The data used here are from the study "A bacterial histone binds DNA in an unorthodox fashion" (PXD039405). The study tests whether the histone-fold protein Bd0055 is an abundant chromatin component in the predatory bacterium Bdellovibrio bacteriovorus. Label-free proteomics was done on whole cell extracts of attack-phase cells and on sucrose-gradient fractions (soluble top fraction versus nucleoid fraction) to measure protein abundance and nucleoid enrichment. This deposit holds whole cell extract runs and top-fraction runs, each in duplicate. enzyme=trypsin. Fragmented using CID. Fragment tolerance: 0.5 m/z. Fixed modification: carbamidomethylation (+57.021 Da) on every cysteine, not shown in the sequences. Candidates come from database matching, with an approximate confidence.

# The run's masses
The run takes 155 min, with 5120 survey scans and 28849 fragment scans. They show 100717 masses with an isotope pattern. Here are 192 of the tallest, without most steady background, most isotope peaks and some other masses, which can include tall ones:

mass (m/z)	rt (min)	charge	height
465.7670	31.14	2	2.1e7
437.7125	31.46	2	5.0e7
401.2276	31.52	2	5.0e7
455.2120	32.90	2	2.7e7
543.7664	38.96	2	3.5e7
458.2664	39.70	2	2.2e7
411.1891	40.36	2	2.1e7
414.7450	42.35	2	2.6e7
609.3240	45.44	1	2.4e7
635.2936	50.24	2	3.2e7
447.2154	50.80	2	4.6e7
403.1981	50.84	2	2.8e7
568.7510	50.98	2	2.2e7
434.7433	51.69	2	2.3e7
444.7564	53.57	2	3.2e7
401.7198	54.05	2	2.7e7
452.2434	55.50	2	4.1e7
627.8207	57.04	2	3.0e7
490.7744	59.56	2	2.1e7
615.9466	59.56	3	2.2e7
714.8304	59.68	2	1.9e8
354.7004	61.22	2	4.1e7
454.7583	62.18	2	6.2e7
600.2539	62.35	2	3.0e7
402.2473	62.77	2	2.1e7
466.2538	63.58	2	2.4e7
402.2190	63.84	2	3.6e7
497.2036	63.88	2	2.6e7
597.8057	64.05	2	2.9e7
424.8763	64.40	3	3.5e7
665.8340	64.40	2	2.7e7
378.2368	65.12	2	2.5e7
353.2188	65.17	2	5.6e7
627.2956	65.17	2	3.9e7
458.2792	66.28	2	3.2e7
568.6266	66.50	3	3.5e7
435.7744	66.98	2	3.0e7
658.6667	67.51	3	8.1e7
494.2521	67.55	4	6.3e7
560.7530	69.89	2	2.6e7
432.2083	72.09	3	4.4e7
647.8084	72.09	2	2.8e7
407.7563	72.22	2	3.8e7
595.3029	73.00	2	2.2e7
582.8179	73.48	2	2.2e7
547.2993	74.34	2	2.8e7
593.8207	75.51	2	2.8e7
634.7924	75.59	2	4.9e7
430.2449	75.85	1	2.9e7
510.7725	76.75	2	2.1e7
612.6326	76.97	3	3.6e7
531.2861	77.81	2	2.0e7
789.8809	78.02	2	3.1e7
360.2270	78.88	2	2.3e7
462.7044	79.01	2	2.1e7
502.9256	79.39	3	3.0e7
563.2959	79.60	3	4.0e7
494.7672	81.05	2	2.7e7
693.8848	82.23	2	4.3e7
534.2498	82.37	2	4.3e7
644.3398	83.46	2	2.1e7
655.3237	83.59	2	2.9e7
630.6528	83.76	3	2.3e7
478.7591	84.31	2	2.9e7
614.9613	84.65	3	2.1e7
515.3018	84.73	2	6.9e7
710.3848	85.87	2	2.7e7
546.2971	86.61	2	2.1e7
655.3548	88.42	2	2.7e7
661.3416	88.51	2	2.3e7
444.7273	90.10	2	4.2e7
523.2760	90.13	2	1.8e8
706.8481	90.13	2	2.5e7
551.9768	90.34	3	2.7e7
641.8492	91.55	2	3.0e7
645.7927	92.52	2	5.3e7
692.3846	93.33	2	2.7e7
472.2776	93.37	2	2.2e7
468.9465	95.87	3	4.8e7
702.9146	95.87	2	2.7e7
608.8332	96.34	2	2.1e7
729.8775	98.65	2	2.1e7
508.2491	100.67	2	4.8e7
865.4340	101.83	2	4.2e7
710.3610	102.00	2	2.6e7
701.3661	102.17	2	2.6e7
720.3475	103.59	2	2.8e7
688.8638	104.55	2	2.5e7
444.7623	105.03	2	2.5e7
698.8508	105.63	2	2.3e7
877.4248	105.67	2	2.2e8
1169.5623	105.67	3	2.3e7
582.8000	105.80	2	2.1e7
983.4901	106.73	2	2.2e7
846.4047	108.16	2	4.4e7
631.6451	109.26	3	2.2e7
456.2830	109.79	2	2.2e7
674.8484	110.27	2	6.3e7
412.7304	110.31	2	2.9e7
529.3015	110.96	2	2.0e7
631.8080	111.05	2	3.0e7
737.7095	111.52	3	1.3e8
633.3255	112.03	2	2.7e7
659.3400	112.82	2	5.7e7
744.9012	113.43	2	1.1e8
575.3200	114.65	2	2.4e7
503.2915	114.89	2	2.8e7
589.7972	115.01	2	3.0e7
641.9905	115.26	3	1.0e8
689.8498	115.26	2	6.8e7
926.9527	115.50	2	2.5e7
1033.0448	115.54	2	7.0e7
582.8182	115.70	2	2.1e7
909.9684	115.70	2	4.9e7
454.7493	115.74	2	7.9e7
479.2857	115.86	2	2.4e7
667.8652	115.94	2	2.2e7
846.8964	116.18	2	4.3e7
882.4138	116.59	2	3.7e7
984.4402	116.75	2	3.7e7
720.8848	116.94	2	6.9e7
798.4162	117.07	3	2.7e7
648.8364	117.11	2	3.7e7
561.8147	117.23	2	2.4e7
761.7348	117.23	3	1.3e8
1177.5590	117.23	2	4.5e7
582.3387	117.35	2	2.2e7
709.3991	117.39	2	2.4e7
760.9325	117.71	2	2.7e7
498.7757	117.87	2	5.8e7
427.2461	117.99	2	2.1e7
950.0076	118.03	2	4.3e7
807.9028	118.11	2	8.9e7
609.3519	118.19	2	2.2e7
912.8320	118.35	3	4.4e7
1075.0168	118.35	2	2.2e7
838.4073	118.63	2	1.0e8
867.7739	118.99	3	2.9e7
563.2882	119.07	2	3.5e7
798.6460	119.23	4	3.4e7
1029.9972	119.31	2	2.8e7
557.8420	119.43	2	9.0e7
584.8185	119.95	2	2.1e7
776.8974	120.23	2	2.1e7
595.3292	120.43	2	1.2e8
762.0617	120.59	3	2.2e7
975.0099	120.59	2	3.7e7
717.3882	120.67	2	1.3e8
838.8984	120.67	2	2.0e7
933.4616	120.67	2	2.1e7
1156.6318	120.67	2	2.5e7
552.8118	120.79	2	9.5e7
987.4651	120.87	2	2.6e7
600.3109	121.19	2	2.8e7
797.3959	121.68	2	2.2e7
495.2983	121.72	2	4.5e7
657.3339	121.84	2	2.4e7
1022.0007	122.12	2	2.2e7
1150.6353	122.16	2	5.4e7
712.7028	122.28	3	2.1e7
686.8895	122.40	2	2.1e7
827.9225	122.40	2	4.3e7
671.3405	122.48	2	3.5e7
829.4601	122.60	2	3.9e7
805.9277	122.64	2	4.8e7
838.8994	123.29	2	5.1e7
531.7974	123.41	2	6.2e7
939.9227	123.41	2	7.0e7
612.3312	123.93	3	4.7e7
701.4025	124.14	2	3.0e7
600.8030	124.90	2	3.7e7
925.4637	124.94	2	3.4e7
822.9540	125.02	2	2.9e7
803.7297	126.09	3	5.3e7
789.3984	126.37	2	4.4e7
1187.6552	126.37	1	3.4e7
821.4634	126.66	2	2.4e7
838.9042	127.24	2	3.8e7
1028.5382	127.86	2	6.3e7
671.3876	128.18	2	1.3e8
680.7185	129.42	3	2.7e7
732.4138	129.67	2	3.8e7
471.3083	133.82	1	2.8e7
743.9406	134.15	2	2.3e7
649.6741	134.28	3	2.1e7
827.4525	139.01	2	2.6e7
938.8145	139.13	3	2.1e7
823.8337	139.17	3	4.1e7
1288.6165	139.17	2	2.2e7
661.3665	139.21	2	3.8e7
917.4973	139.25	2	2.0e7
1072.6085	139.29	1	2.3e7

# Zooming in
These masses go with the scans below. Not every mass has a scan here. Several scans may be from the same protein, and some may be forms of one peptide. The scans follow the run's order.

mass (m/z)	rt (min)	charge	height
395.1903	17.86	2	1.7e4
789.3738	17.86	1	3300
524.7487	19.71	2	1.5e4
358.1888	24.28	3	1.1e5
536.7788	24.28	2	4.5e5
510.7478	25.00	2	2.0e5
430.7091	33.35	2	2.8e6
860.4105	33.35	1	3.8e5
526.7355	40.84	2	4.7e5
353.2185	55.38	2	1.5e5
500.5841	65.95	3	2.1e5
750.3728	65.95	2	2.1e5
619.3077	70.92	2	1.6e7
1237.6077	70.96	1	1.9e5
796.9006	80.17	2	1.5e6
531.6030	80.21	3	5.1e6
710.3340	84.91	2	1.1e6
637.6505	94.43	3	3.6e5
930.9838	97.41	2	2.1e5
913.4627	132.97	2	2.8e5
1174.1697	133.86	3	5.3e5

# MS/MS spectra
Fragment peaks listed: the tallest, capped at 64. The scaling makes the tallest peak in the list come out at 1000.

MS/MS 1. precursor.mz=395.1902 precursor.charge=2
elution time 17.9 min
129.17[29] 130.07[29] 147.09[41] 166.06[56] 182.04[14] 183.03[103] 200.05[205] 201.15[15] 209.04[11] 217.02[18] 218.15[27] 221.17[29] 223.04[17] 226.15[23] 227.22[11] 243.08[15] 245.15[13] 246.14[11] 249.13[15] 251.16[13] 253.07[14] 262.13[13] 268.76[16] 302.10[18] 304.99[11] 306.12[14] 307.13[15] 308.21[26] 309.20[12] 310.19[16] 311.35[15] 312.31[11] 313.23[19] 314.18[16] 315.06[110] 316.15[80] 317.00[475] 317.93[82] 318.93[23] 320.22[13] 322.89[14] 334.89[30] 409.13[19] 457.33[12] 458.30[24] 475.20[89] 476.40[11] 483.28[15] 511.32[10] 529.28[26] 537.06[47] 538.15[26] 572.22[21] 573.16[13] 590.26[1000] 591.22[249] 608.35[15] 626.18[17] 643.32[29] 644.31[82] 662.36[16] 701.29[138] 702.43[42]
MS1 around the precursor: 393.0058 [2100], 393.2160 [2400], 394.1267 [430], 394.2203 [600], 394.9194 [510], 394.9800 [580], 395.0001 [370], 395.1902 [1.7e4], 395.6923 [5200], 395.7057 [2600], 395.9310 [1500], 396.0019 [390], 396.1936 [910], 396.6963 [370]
Peak identities:
147.09	y1
218.15	y2
475.20	y4
590.26	y5
200.05	b2
315.06	b3
643.32	b6
129.17	y1-H2O
458.30	y4-NH3
701.29	y6-NH3
183.03	b2-NH3
591.22	y5 isotope
702.43	y6-NH3 isotope
Leading candidate: AQDEQAK
Conf.: 0.95

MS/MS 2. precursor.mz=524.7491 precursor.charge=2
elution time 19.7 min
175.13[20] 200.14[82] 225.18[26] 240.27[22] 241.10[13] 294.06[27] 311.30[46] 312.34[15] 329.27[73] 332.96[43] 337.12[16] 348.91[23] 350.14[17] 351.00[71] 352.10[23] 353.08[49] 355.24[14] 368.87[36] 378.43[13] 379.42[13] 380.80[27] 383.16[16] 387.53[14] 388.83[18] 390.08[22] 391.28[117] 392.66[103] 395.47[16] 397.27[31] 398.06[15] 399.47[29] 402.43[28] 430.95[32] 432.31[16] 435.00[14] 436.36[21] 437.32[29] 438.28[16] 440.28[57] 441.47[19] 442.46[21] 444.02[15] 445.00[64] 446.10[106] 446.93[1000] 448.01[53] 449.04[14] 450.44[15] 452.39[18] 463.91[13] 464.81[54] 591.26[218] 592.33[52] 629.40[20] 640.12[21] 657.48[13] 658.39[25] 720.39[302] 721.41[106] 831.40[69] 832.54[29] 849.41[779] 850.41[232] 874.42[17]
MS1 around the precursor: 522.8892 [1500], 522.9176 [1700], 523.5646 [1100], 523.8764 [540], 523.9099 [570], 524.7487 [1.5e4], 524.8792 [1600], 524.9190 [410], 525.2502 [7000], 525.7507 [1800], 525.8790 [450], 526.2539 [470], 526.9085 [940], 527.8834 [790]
Peak identities:
391.28	y3
591.26	y5
720.39	y6
849.41	y7
200.14	b2
329.27	b3
658.39	b6
831.40	y7-H2O
311.30	b3-H2O
440.28	b4-H2O
441.47	b4-H2O isotope
592.33	y5 isotope
721.41	y6 isotope
832.54	y7-H2O isotope
850.41	y7 isotope
Leading candidate: AKEEAESER
Conf.: 0.98

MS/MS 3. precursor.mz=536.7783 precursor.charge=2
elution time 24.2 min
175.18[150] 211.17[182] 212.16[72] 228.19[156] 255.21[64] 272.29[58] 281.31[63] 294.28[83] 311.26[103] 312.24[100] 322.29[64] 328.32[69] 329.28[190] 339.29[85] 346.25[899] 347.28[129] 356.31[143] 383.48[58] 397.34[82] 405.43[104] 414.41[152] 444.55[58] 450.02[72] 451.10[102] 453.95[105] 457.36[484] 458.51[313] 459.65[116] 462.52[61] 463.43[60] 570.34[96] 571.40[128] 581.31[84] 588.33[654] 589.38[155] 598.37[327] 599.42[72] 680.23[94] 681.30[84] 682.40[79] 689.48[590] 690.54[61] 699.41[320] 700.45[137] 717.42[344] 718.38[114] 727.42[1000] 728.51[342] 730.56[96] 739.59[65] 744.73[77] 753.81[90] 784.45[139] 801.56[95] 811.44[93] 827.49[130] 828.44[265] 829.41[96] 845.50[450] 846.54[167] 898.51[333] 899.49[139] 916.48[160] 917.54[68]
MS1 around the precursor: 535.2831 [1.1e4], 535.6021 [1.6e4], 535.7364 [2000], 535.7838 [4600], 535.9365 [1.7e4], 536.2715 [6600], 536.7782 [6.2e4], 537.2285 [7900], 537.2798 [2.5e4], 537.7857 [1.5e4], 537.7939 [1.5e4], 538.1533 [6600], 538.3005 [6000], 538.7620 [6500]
Peak identities:
175.18	y1
346.25	y3
588.33	y5
717.42	y6
845.50	y7
228.19	b2
356.31	b3
598.37	b5
727.42	b6
784.45	b7
898.51	b8
272.29	y2-NH3
827.49	y7-H2O
828.44	y7-NH3
211.17	b2-NH3
339.29	b3-NH3
581.31	b5-NH3
589.38	y5 isotope
599.42	b5 isotope
718.38	y6 isotope
728.51	b6 isotope
829.41	y7-NH3 isotope
846.54	y7 isotope
899.49	b8 isotope
Leading candidate: ARQELEGNR
Conf.: 0.99

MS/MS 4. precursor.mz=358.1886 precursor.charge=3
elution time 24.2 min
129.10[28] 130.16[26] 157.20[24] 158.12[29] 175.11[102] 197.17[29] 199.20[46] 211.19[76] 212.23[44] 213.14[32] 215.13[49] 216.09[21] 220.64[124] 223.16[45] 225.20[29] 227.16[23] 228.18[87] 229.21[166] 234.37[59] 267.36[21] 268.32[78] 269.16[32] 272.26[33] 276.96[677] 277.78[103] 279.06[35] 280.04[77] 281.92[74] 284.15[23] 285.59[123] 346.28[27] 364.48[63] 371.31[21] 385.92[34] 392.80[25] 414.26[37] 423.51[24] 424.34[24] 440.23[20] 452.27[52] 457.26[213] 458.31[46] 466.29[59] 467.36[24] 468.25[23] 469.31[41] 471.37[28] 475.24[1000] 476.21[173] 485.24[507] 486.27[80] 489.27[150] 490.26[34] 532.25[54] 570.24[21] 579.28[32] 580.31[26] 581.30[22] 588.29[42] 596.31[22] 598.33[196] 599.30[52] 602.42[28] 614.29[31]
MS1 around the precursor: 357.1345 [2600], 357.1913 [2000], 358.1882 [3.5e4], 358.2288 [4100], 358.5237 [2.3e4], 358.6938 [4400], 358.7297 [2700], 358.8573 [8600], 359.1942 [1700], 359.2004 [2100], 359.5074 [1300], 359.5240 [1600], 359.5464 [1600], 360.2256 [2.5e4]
The same neutral mass as scan 3, in a different charge state and at about the same time. Recurring here: scan 3's b2, b5, y1, y3 and y5.
Peak identities:
175.11	y1
346.28	y3
475.24	y4
588.29	y5
228.18	b2
485.24	b4
598.33	b5
229.21	y4-H2O²⁺
285.59	y5-H2O²⁺
457.26	y4-H2O or a4
476.21	y4 isotope
486.27	b4 isotope
599.30	b5 isotope
Leading candidate: ARQELEGNR
Conf.: 0.99

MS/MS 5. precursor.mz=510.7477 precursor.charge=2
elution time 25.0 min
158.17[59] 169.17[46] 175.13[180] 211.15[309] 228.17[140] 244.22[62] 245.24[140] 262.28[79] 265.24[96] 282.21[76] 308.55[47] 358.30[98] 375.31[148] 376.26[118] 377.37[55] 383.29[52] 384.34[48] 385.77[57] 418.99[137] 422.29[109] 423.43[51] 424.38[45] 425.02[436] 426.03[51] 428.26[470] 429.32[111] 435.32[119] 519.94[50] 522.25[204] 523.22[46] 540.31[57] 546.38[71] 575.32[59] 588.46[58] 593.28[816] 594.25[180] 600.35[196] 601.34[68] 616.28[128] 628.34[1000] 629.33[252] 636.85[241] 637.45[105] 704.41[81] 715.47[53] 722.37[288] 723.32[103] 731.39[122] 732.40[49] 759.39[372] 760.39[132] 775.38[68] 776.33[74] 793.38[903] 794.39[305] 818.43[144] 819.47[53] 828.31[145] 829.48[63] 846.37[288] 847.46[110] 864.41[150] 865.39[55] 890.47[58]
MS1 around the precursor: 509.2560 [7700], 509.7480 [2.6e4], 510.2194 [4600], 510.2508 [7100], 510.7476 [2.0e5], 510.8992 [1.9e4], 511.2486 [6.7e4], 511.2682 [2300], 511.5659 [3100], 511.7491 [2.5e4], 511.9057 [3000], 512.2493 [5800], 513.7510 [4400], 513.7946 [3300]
Peak identities:
175.13	y1
262.28	y2
522.25	y4
593.28	y5
722.37	y6
793.38	y7
228.17	b2
428.26	b4
628.34	b6
759.39	b7
846.37	b8
158.17	y1-NH3
244.22	y2-H2O
245.24	y2-NH3
375.31	y3-H2O
575.32	y5-H2O
775.38	y7-H2O
776.33	y7-NH3
211.15	b2-NH3
282.21	b3-NH3
828.31	b8-H2O
600.35	a6
731.39	a7
818.43	a8
429.32	b4 isotope
523.22	y4 isotope
594.25	y5 isotope
629.33	b6 isotope
723.32	y6 isotope
760.39	b7 isotope
794.39	y7 isotope
847.46	b8 isotope
Leading candidate: ARAEAEMSR
Conf.: 0.99

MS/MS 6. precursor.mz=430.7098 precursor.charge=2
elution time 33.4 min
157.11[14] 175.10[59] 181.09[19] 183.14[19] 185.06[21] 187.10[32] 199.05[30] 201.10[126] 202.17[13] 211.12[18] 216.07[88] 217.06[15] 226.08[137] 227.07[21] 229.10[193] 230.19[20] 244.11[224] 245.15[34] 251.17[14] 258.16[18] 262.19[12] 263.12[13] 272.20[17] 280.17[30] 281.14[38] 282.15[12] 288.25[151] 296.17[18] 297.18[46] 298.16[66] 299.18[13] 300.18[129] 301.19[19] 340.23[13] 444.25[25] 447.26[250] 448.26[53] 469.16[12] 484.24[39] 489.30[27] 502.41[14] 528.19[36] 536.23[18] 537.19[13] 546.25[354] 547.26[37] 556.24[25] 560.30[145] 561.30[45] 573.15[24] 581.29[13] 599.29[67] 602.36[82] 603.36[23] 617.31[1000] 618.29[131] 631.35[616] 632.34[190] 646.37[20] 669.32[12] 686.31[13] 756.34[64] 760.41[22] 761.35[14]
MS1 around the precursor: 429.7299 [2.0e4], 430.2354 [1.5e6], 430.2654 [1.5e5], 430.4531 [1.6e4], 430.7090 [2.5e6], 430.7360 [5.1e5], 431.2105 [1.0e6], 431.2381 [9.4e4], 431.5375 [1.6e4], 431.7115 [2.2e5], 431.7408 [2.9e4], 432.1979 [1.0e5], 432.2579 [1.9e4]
Peak identities:
175.10	y1
288.25	y2
546.25	y4
617.31	y5
244.11	b2
444.25	b4
573.15	b5
528.19	y4-H2O
599.29	y5-H2O
300.18	y5-H2O²⁺
226.08	b2-H2O
297.18	b3-H2O
298.16	b3-NH3
556.24	b5-NH3
216.07	a2
547.26	y4 isotope
618.29	y5 isotope
Leading candidate: NEAEEIR
Conf.: 0.95

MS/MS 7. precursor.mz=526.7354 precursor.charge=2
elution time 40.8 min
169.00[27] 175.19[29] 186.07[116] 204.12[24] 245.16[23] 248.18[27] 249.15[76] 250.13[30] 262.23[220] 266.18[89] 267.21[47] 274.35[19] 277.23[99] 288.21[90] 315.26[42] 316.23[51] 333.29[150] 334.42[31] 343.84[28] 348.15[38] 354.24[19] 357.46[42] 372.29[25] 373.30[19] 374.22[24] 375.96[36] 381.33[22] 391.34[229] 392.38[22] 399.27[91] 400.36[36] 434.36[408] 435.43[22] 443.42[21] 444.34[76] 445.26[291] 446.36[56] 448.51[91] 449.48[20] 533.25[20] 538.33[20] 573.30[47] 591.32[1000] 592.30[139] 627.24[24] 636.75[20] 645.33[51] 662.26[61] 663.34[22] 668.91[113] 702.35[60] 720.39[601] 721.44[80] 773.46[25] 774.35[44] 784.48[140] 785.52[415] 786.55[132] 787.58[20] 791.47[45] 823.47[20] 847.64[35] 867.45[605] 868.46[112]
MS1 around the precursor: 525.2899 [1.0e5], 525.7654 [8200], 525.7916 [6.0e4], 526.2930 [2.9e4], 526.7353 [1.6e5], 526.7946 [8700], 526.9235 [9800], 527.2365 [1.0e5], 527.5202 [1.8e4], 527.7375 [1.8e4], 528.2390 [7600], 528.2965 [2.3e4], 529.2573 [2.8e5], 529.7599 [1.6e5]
Peak identities:
175.19	y1
262.23	y2
391.34	y3
591.32	y5
720.39	y6
867.45	y7
434.36	y7²⁺
186.07	b2
333.29	b3
533.25	b5
662.26	b6
791.47	b7
245.16	y2-NH3
374.22	y3-NH3
573.30	y5-H2O
702.35	y6-H2O
315.26	b3-H2O
316.23	b3-NH3
444.34	b4-H2O
445.26	b4-NH3
645.33	b6-NH3
773.46	b7-H2O
774.35	b7-NH3
392.38	y3 isotope
446.36	b4-NH3 isotope
592.30	y5 isotope
663.34	b6 isotope
721.44	y6 isotope
868.46	y7 isotope
Leading candidate: ANFEAEESR
Conf.: 0.99

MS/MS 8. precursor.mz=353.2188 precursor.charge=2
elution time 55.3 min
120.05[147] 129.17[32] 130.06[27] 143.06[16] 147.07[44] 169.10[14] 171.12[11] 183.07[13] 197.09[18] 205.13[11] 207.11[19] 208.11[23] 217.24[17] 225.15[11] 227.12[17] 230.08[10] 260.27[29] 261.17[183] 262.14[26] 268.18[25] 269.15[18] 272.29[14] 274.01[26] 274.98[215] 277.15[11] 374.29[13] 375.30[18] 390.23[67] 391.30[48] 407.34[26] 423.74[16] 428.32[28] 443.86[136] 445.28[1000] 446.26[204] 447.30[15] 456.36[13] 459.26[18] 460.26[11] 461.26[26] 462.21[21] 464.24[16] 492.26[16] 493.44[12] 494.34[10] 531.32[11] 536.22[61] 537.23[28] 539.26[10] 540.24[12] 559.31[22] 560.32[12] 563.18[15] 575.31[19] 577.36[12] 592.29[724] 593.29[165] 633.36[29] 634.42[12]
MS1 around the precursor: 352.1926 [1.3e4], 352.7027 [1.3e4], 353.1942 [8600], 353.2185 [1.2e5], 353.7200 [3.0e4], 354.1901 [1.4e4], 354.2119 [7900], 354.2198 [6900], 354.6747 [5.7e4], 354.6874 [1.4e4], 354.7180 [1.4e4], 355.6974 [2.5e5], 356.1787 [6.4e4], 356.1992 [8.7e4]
Peak identities:
147.07	y1
274.98	y3
445.28	y5
592.29	y6
261.17	b2
559.31	b6
129.17	y1-H2O
428.32	y5-NH3
120.05	imm(F)
446.26	y5 isotope
593.29	y6 isotope
Leading candidate: IFLGAGK
Conf.: 0.65

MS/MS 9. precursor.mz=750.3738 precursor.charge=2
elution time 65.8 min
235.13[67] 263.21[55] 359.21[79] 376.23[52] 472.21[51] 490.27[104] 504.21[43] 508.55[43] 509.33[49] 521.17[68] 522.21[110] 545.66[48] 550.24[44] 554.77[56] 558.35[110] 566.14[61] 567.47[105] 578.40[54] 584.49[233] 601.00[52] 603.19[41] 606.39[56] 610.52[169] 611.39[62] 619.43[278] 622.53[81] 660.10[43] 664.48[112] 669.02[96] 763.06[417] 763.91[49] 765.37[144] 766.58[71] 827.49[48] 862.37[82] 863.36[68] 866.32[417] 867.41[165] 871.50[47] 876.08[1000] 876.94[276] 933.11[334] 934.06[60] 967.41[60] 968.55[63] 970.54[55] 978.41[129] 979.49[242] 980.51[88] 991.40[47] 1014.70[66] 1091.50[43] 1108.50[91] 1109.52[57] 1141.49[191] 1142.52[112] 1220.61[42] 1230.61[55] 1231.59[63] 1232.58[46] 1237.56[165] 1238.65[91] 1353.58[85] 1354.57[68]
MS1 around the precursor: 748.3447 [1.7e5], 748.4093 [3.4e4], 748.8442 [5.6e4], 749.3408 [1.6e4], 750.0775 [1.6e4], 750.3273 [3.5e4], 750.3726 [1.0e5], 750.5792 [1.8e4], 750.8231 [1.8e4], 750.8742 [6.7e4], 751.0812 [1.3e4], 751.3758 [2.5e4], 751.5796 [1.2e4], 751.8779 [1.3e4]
Peak identities:
359.21	y3
522.21	y4
765.37	y6
866.32	y7
979.49	y8
490.27	y8²⁺
1108.50	y9
554.77	y9²⁺
1237.56	y10
619.43	y10²⁺
669.02	y11²⁺
263.21	b2
521.17	b4
978.41	b8
1141.49	b9
1353.58	b11
504.21	y4-H2O
1091.50	y9-NH3
235.13	a2
606.39	a5
867.41	y7 isotope
980.51	y8 isotope
1109.52	y9 isotope
1142.52	b9 isotope
1354.57	b11 isotope
Leading candidate: YVEELTSRYPDK
Conf.: 0.99

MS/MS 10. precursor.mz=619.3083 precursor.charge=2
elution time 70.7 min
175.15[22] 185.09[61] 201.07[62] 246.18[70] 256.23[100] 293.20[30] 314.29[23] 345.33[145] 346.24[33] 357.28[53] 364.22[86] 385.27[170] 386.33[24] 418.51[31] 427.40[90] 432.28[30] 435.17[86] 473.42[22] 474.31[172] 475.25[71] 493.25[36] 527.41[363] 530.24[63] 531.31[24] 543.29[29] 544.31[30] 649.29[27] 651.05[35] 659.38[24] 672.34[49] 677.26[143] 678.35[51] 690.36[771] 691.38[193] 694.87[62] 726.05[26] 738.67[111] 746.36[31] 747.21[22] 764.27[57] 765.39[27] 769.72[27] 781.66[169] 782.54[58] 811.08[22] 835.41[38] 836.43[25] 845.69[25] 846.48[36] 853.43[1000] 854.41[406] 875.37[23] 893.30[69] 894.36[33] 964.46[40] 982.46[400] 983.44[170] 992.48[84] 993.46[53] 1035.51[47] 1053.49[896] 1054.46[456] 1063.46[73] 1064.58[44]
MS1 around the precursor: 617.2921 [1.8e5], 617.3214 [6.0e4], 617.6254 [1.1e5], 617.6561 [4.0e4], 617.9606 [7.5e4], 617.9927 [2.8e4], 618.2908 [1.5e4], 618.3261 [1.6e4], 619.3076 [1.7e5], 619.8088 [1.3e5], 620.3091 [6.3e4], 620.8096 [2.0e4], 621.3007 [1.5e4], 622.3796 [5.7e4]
Peak identities:
175.15	y1
246.18	y2
345.33	y3
474.31	y4
690.36	y6
853.43	y7
427.40	y7²⁺
982.46	y8
1053.49	y9
527.41	y9²⁺
185.09	b2
256.23	b3
385.27	b4
677.26	b6
764.27	b7
992.48	b9
1063.46	b10
543.29	y5-H2O
544.31	y5-NH3
672.34	y6-H2O
835.41	y7-H2O
530.24	b5-H2O
659.38	b6-H2O
746.36	b7-H2O
875.37	b8-H2O
357.28	a4
649.29	a6
386.33	b4 isotope
475.25	y4 isotope
531.31	b5-H2O isotope
678.35	b6 isotope
691.38	y6 isotope
765.39	b7 isotope
854.41	y7 isotope
983.44	y8 isotope
993.46	b9 isotope
1054.46	y9 isotope
1064.58	b10 isotope
Leading candidate: AIAEYESEVAR
Conf.: 0.99

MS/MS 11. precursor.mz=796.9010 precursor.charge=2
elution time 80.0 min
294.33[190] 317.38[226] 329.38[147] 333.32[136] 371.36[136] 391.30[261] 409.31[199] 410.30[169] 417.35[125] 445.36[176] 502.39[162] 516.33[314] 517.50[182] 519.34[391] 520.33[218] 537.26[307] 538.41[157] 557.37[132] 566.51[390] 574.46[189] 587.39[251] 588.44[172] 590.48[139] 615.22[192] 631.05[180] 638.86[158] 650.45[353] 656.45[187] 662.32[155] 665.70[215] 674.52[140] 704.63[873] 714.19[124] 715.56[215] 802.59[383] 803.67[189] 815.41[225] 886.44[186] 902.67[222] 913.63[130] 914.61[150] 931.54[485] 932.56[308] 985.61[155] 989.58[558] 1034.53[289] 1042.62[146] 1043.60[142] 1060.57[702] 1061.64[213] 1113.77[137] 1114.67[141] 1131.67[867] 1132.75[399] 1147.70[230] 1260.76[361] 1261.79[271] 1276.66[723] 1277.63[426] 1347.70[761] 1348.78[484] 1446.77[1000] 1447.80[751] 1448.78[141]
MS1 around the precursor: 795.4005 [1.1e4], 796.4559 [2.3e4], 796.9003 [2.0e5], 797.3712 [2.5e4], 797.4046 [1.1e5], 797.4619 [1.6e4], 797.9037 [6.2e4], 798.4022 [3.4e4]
Compared with scan 7, this peptide measures about 540.33 Da heavier. The peaks in common include scan 7's b3 and b6. Moved by the same mass: scan 7's y1 to 715.56 (y6 here), y2 to 802.59 (y7 here), y3 to 931.54 (y8 here), y5 to 1131.67 (y10 here), y6 to 1260.76 (y11 here).
Peak identities:
317.38	y3
715.56	y6
802.59	y7
931.54	y8
1060.57	y9
1131.67	y10
566.51	y10²⁺
1260.76	y11
631.05	y11²⁺
704.63	y12²⁺
333.32	b3
662.32	b6
1034.53	b9
1147.70	b10
574.46	b10²⁺
1276.66	b11
638.86	b11²⁺
1347.70	b12
674.52	b12²⁺
1446.77	b13
914.61	y8-NH3
1042.62	y9-H2O
1114.67	y10-NH3
445.36	b4-NH3
516.33	b5-NH3
803.67	y7 isotope
932.56	y8 isotope
1061.64	y9 isotope
1132.75	y10 isotope
1261.79	y11 isotope
1277.63	b11 isotope
1348.78	b12 isotope
1447.80	b13 isotope
Leading candidate: ANFEAEESRLEAVK
Conf.: 0.99

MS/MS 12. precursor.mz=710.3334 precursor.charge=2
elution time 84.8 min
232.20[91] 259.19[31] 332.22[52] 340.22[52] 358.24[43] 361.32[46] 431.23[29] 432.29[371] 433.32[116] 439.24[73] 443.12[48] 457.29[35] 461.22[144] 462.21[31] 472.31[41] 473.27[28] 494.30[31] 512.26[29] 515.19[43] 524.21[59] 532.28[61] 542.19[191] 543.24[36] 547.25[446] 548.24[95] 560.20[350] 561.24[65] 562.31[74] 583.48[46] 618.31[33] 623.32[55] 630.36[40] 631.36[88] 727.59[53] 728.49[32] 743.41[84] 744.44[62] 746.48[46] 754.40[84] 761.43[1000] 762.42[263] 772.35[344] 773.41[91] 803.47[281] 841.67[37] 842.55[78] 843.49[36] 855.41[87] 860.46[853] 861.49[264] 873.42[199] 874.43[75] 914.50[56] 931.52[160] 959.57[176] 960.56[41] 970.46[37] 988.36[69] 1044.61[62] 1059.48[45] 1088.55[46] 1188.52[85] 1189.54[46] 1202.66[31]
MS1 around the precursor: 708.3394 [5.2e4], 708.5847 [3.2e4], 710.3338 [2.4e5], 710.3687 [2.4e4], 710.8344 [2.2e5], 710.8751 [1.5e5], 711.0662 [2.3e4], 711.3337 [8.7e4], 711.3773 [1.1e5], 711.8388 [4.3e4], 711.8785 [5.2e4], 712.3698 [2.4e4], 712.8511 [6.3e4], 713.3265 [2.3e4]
Peak identities:
232.20	y2
361.32	y3
432.29	y4
547.25	y5
761.43	y7
860.46	y8
959.57	y9
1088.55	y10
332.22	b3
461.22	b4
560.20	b5
772.35	b7
873.42	b8
988.36	b9
1059.48	b10
1188.52	b11
630.36	y6-H2O
743.41	y7-H2O
443.12	b4-H2O
542.19	b5-H2O
754.40	b7-H2O
855.41	b8-H2O
970.46	b9-H2O
532.28	a5
631.36	y6-NH3 or a6
433.32	y4 isotope
462.21	b4 isotope
548.24	y5 isotope
561.24	b5 isotope
762.42	y7 isotope
773.41	b7 isotope
861.49	y8 isotope
874.43	b8 isotope
1189.54	b11 isotope
Leading candidate: SDEEVVLTDAEGR
Conf.: 0.99

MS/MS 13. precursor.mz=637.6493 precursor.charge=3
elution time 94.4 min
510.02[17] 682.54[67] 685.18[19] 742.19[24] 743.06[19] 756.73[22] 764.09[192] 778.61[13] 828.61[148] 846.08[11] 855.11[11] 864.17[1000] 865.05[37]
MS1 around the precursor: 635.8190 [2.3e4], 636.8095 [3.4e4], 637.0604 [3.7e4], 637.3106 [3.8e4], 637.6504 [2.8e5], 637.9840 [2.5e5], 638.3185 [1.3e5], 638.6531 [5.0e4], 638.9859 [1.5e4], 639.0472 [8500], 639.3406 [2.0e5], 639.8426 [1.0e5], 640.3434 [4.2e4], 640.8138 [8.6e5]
Peak identities:
682.54	y12²⁺
764.09	y13²⁺
828.61	y14²⁺
864.17	y15²⁺
Leading candidate: AIAEYESEVARSESELK
Conf.: 0.90

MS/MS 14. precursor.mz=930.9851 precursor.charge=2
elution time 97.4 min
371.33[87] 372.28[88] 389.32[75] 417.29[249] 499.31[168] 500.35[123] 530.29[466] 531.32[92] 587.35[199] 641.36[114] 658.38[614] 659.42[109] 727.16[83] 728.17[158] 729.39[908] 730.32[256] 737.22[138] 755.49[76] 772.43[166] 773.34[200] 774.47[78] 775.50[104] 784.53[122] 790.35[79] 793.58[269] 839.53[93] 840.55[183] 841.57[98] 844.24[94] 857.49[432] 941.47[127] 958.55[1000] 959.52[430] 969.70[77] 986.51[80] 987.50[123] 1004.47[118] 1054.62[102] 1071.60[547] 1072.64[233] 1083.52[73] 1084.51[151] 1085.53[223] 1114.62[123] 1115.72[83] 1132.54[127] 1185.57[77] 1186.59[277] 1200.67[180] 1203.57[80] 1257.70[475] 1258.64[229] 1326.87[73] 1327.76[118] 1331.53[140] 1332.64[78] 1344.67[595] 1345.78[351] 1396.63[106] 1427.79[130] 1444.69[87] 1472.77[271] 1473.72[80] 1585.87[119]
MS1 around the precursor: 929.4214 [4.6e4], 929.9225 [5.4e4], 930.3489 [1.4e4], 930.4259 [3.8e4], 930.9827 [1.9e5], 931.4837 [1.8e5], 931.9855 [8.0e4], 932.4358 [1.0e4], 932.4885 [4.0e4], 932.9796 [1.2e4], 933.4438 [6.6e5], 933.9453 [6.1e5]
Peak identities:
417.29	y3
530.29	y4
658.38	y5
729.39	y6
857.49	y7
958.55	y8
1071.60	y9
1200.67	y10
1257.70	y11
1344.67	y12
1472.77	y13
1585.87	y14
793.58	y14²⁺
389.32	b3
790.35	b7
1004.47	b9
1132.54	b10
1203.57	b11
1444.69	b13
641.36	y5-NH3
839.53	y7-H2O
941.47	y8-NH3
1054.62	y9-NH3
1326.87	y12-H2O
371.33	b3-H2O
372.28	b3-NH3
499.31	b4-H2O
587.35	b5-NH3
772.43	b7-H2O
773.34	b7-NH3
986.51	b9-H2O
987.50	b9-NH3
1114.62	b10-H2O
1185.57	b11-H2O
1186.59	b11-NH3
1427.79	b13-NH3
531.32	y4 isotope
659.42	y5 isotope
730.32	y6 isotope
774.47	b7-NH3 isotope
959.52	y8 isotope
1072.64	y9 isotope
1115.72	b10-H2O isotope
1258.64	y11 isotope
1345.78	y12 isotope
1473.72	y13 isotope
Leading candidate: QFLQSGELTQAQLQNR
Conf.: 0.99

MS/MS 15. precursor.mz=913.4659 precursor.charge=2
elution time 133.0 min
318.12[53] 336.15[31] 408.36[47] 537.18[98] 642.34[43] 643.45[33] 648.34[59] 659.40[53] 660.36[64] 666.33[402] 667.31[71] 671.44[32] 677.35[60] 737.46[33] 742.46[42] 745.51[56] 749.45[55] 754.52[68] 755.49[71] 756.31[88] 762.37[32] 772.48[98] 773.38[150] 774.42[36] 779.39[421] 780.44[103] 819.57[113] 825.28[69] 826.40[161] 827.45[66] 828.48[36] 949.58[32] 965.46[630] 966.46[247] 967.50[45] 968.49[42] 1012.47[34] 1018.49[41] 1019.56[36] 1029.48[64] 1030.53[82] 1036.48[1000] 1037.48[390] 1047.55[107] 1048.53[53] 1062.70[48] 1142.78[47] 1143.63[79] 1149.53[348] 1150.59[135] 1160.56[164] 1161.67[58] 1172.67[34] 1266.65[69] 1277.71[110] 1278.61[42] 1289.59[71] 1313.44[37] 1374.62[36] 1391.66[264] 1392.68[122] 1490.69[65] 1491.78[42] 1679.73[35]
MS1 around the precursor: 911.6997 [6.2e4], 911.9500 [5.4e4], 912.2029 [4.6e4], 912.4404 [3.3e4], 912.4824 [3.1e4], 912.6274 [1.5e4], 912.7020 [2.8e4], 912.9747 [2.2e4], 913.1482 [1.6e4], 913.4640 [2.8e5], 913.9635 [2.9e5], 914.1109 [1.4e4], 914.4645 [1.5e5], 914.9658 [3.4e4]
Peak identities:
537.18	y4
666.33	y5
779.39	y6
965.46	y7
1036.48	y8
1149.53	y9
1277.71	y10
1391.66	y11
1490.69	y12
819.57	y13²⁺
336.15	b3
677.35	b6
1047.55	b9
1160.56	b10
1289.59	b11
1679.73	b14
648.34	y5-H2O
1018.49	y8-H2O
1374.62	y11-NH3
318.12	b3-H2O
659.40	b6-H2O
660.36	b6-NH3
772.48	b7-H2O
773.38	b7-NH3
1029.48	b9-H2O
1030.53	b9-NH3
1143.63	b10-NH3
667.31	y5 isotope
774.42	b7-NH3 isotope
780.44	y6 isotope
966.46	y7 isotope
1037.48	y8 isotope
1048.53	b9 isotope
1150.59	y9 isotope
1161.67	b10 isotope
1278.61	y10 isotope
1392.68	y11 isotope
1491.78	y12 isotope
Leading candidate: TSFVNQIAWIEENFK
Conf.: 0.99

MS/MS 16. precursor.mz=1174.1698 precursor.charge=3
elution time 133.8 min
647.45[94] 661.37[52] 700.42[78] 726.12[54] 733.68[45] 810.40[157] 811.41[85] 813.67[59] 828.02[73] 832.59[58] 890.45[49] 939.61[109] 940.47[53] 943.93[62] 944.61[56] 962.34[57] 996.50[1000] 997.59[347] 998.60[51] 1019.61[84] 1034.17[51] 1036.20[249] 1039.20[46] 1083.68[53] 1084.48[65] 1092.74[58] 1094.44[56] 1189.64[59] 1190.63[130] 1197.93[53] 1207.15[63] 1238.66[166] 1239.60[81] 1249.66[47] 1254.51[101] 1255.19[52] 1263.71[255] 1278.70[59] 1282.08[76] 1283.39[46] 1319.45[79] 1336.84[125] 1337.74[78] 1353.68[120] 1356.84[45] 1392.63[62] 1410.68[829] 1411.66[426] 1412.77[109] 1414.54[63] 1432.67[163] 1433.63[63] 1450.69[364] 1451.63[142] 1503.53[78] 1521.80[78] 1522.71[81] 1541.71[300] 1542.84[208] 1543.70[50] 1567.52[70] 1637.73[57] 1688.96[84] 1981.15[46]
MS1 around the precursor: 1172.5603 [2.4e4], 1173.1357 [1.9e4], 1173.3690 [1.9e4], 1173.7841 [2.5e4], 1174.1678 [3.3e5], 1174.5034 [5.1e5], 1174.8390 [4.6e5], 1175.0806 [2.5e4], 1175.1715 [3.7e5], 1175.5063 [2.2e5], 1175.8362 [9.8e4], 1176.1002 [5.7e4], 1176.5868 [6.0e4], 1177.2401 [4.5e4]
Peak identities:
647.45	y5
810.40	y6
939.61	y7
996.50	y8
1238.66	y10
1353.68	y11
1410.68	y12
1541.71	y13
828.02	y14²⁺
1036.20	y18²⁺
1092.74	y19²⁺
1190.63	b10
1450.69	b12
726.12	b12²⁺
1521.80	b13
1084.48	b19²⁺
1392.63	y12-H2O
1637.73	y14-NH3
1083.68	y19-H2O²⁺
1336.84	y23-H2O²⁺
700.42	b6-H2O
1432.67	b12-H2O
1254.51	b22-H2O²⁺ or b22-NH3²⁺
811.41	y6 isotope
940.47	y7 isotope
997.59	y8 isotope
1239.60	y10 isotope
1411.66	y12 isotope
1451.63	b12 isotope
1522.71	b13 isotope
1542.84	y13 isotope
Leading candidate: EKDESELEDDFIADDDLMGDEIGEYEEELK
Conf.: 0.90

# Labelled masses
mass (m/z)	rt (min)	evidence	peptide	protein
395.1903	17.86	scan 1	AQDEQAK	Uncharacterized protein (Q6MJS2)
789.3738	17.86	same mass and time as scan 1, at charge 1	AQDEQAK	Uncharacterized protein (Q6MJS2)
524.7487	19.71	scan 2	AKEEAESER	Uncharacterized protein (Q6MJS2)
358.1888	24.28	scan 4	ARQELEGNR	Uncharacterized protein (Q6MJS2)
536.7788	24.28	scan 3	ARQELEGNR	Uncharacterized protein (Q6MJS2)
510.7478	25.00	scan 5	ARAEAEMSR	Uncharacterized protein (Q6MJS2)
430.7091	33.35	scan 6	NEAEEIR	Uncharacterized protein (Q6MJS2)
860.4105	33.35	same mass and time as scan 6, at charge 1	NEAEEIR	Uncharacterized protein (Q6MJS2)
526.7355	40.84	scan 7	ANFEAEESR	Uncharacterized protein (Q6MJS2)
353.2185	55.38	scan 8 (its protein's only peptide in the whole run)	IFLGAGK (uncertain)	Lipoprotein carrier protein LolA (A0A150WQP1), if the peptide is right (rests on one peptide)
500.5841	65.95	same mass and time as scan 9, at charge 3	YVEELTSRYPDK	Uncharacterized protein (Q6MLC1)
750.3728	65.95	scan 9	YVEELTSRYPDK	Uncharacterized protein (Q6MLC1)
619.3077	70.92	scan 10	AIAEYESEVAR	Uncharacterized protein (Q6MJS2)
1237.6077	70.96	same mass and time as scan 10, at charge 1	AIAEYESEVAR	Uncharacterized protein (Q6MJS2)
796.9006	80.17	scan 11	ANFEAEESRLEAVK	Uncharacterized protein (Q6MJS2)
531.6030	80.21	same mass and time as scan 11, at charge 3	ANFEAEESRLEAVK	Uncharacterized protein (Q6MJS2)
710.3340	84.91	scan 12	SDEEVVLTDAEGR	Uncharacterized protein (Q6MLC1)
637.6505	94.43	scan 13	AIAEYESEVARSESELK	Uncharacterized protein (Q6MJS2)
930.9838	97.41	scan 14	QFLQSGELTQAQLQNR	aad
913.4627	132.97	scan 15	TSFVNQIAWIEENFK	aad
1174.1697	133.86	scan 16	EKDESELEDDFIADDDLMGDEIGEYEEELK	Uncharacterized protein (Q6MLC1)

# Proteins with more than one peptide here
- Scans 1, 2, 3, 4, 5, 6, 7, 10, 11 and 13: 9 peptides of Uncharacterized protein (Bd2697, Q6MJS2). These scans cover residues 233-241, 244-250, 270-278, 298-306, 326-342, 367-373 and 381-394 of its 407 residues.
- Scans 9, 12 and 16: 3 peptides of Uncharacterized protein (Bd2092, Q6MLC1). These scans cover residues 119-148, 171-183 and 227-238 of its 298 residues.
- Scans 14 and 15: 2 peptides of D-alanyl-D-alanine dipeptidase (aad, Q6MJW2). These scans cover residues 2-16 and 149-164 of its 202 residues.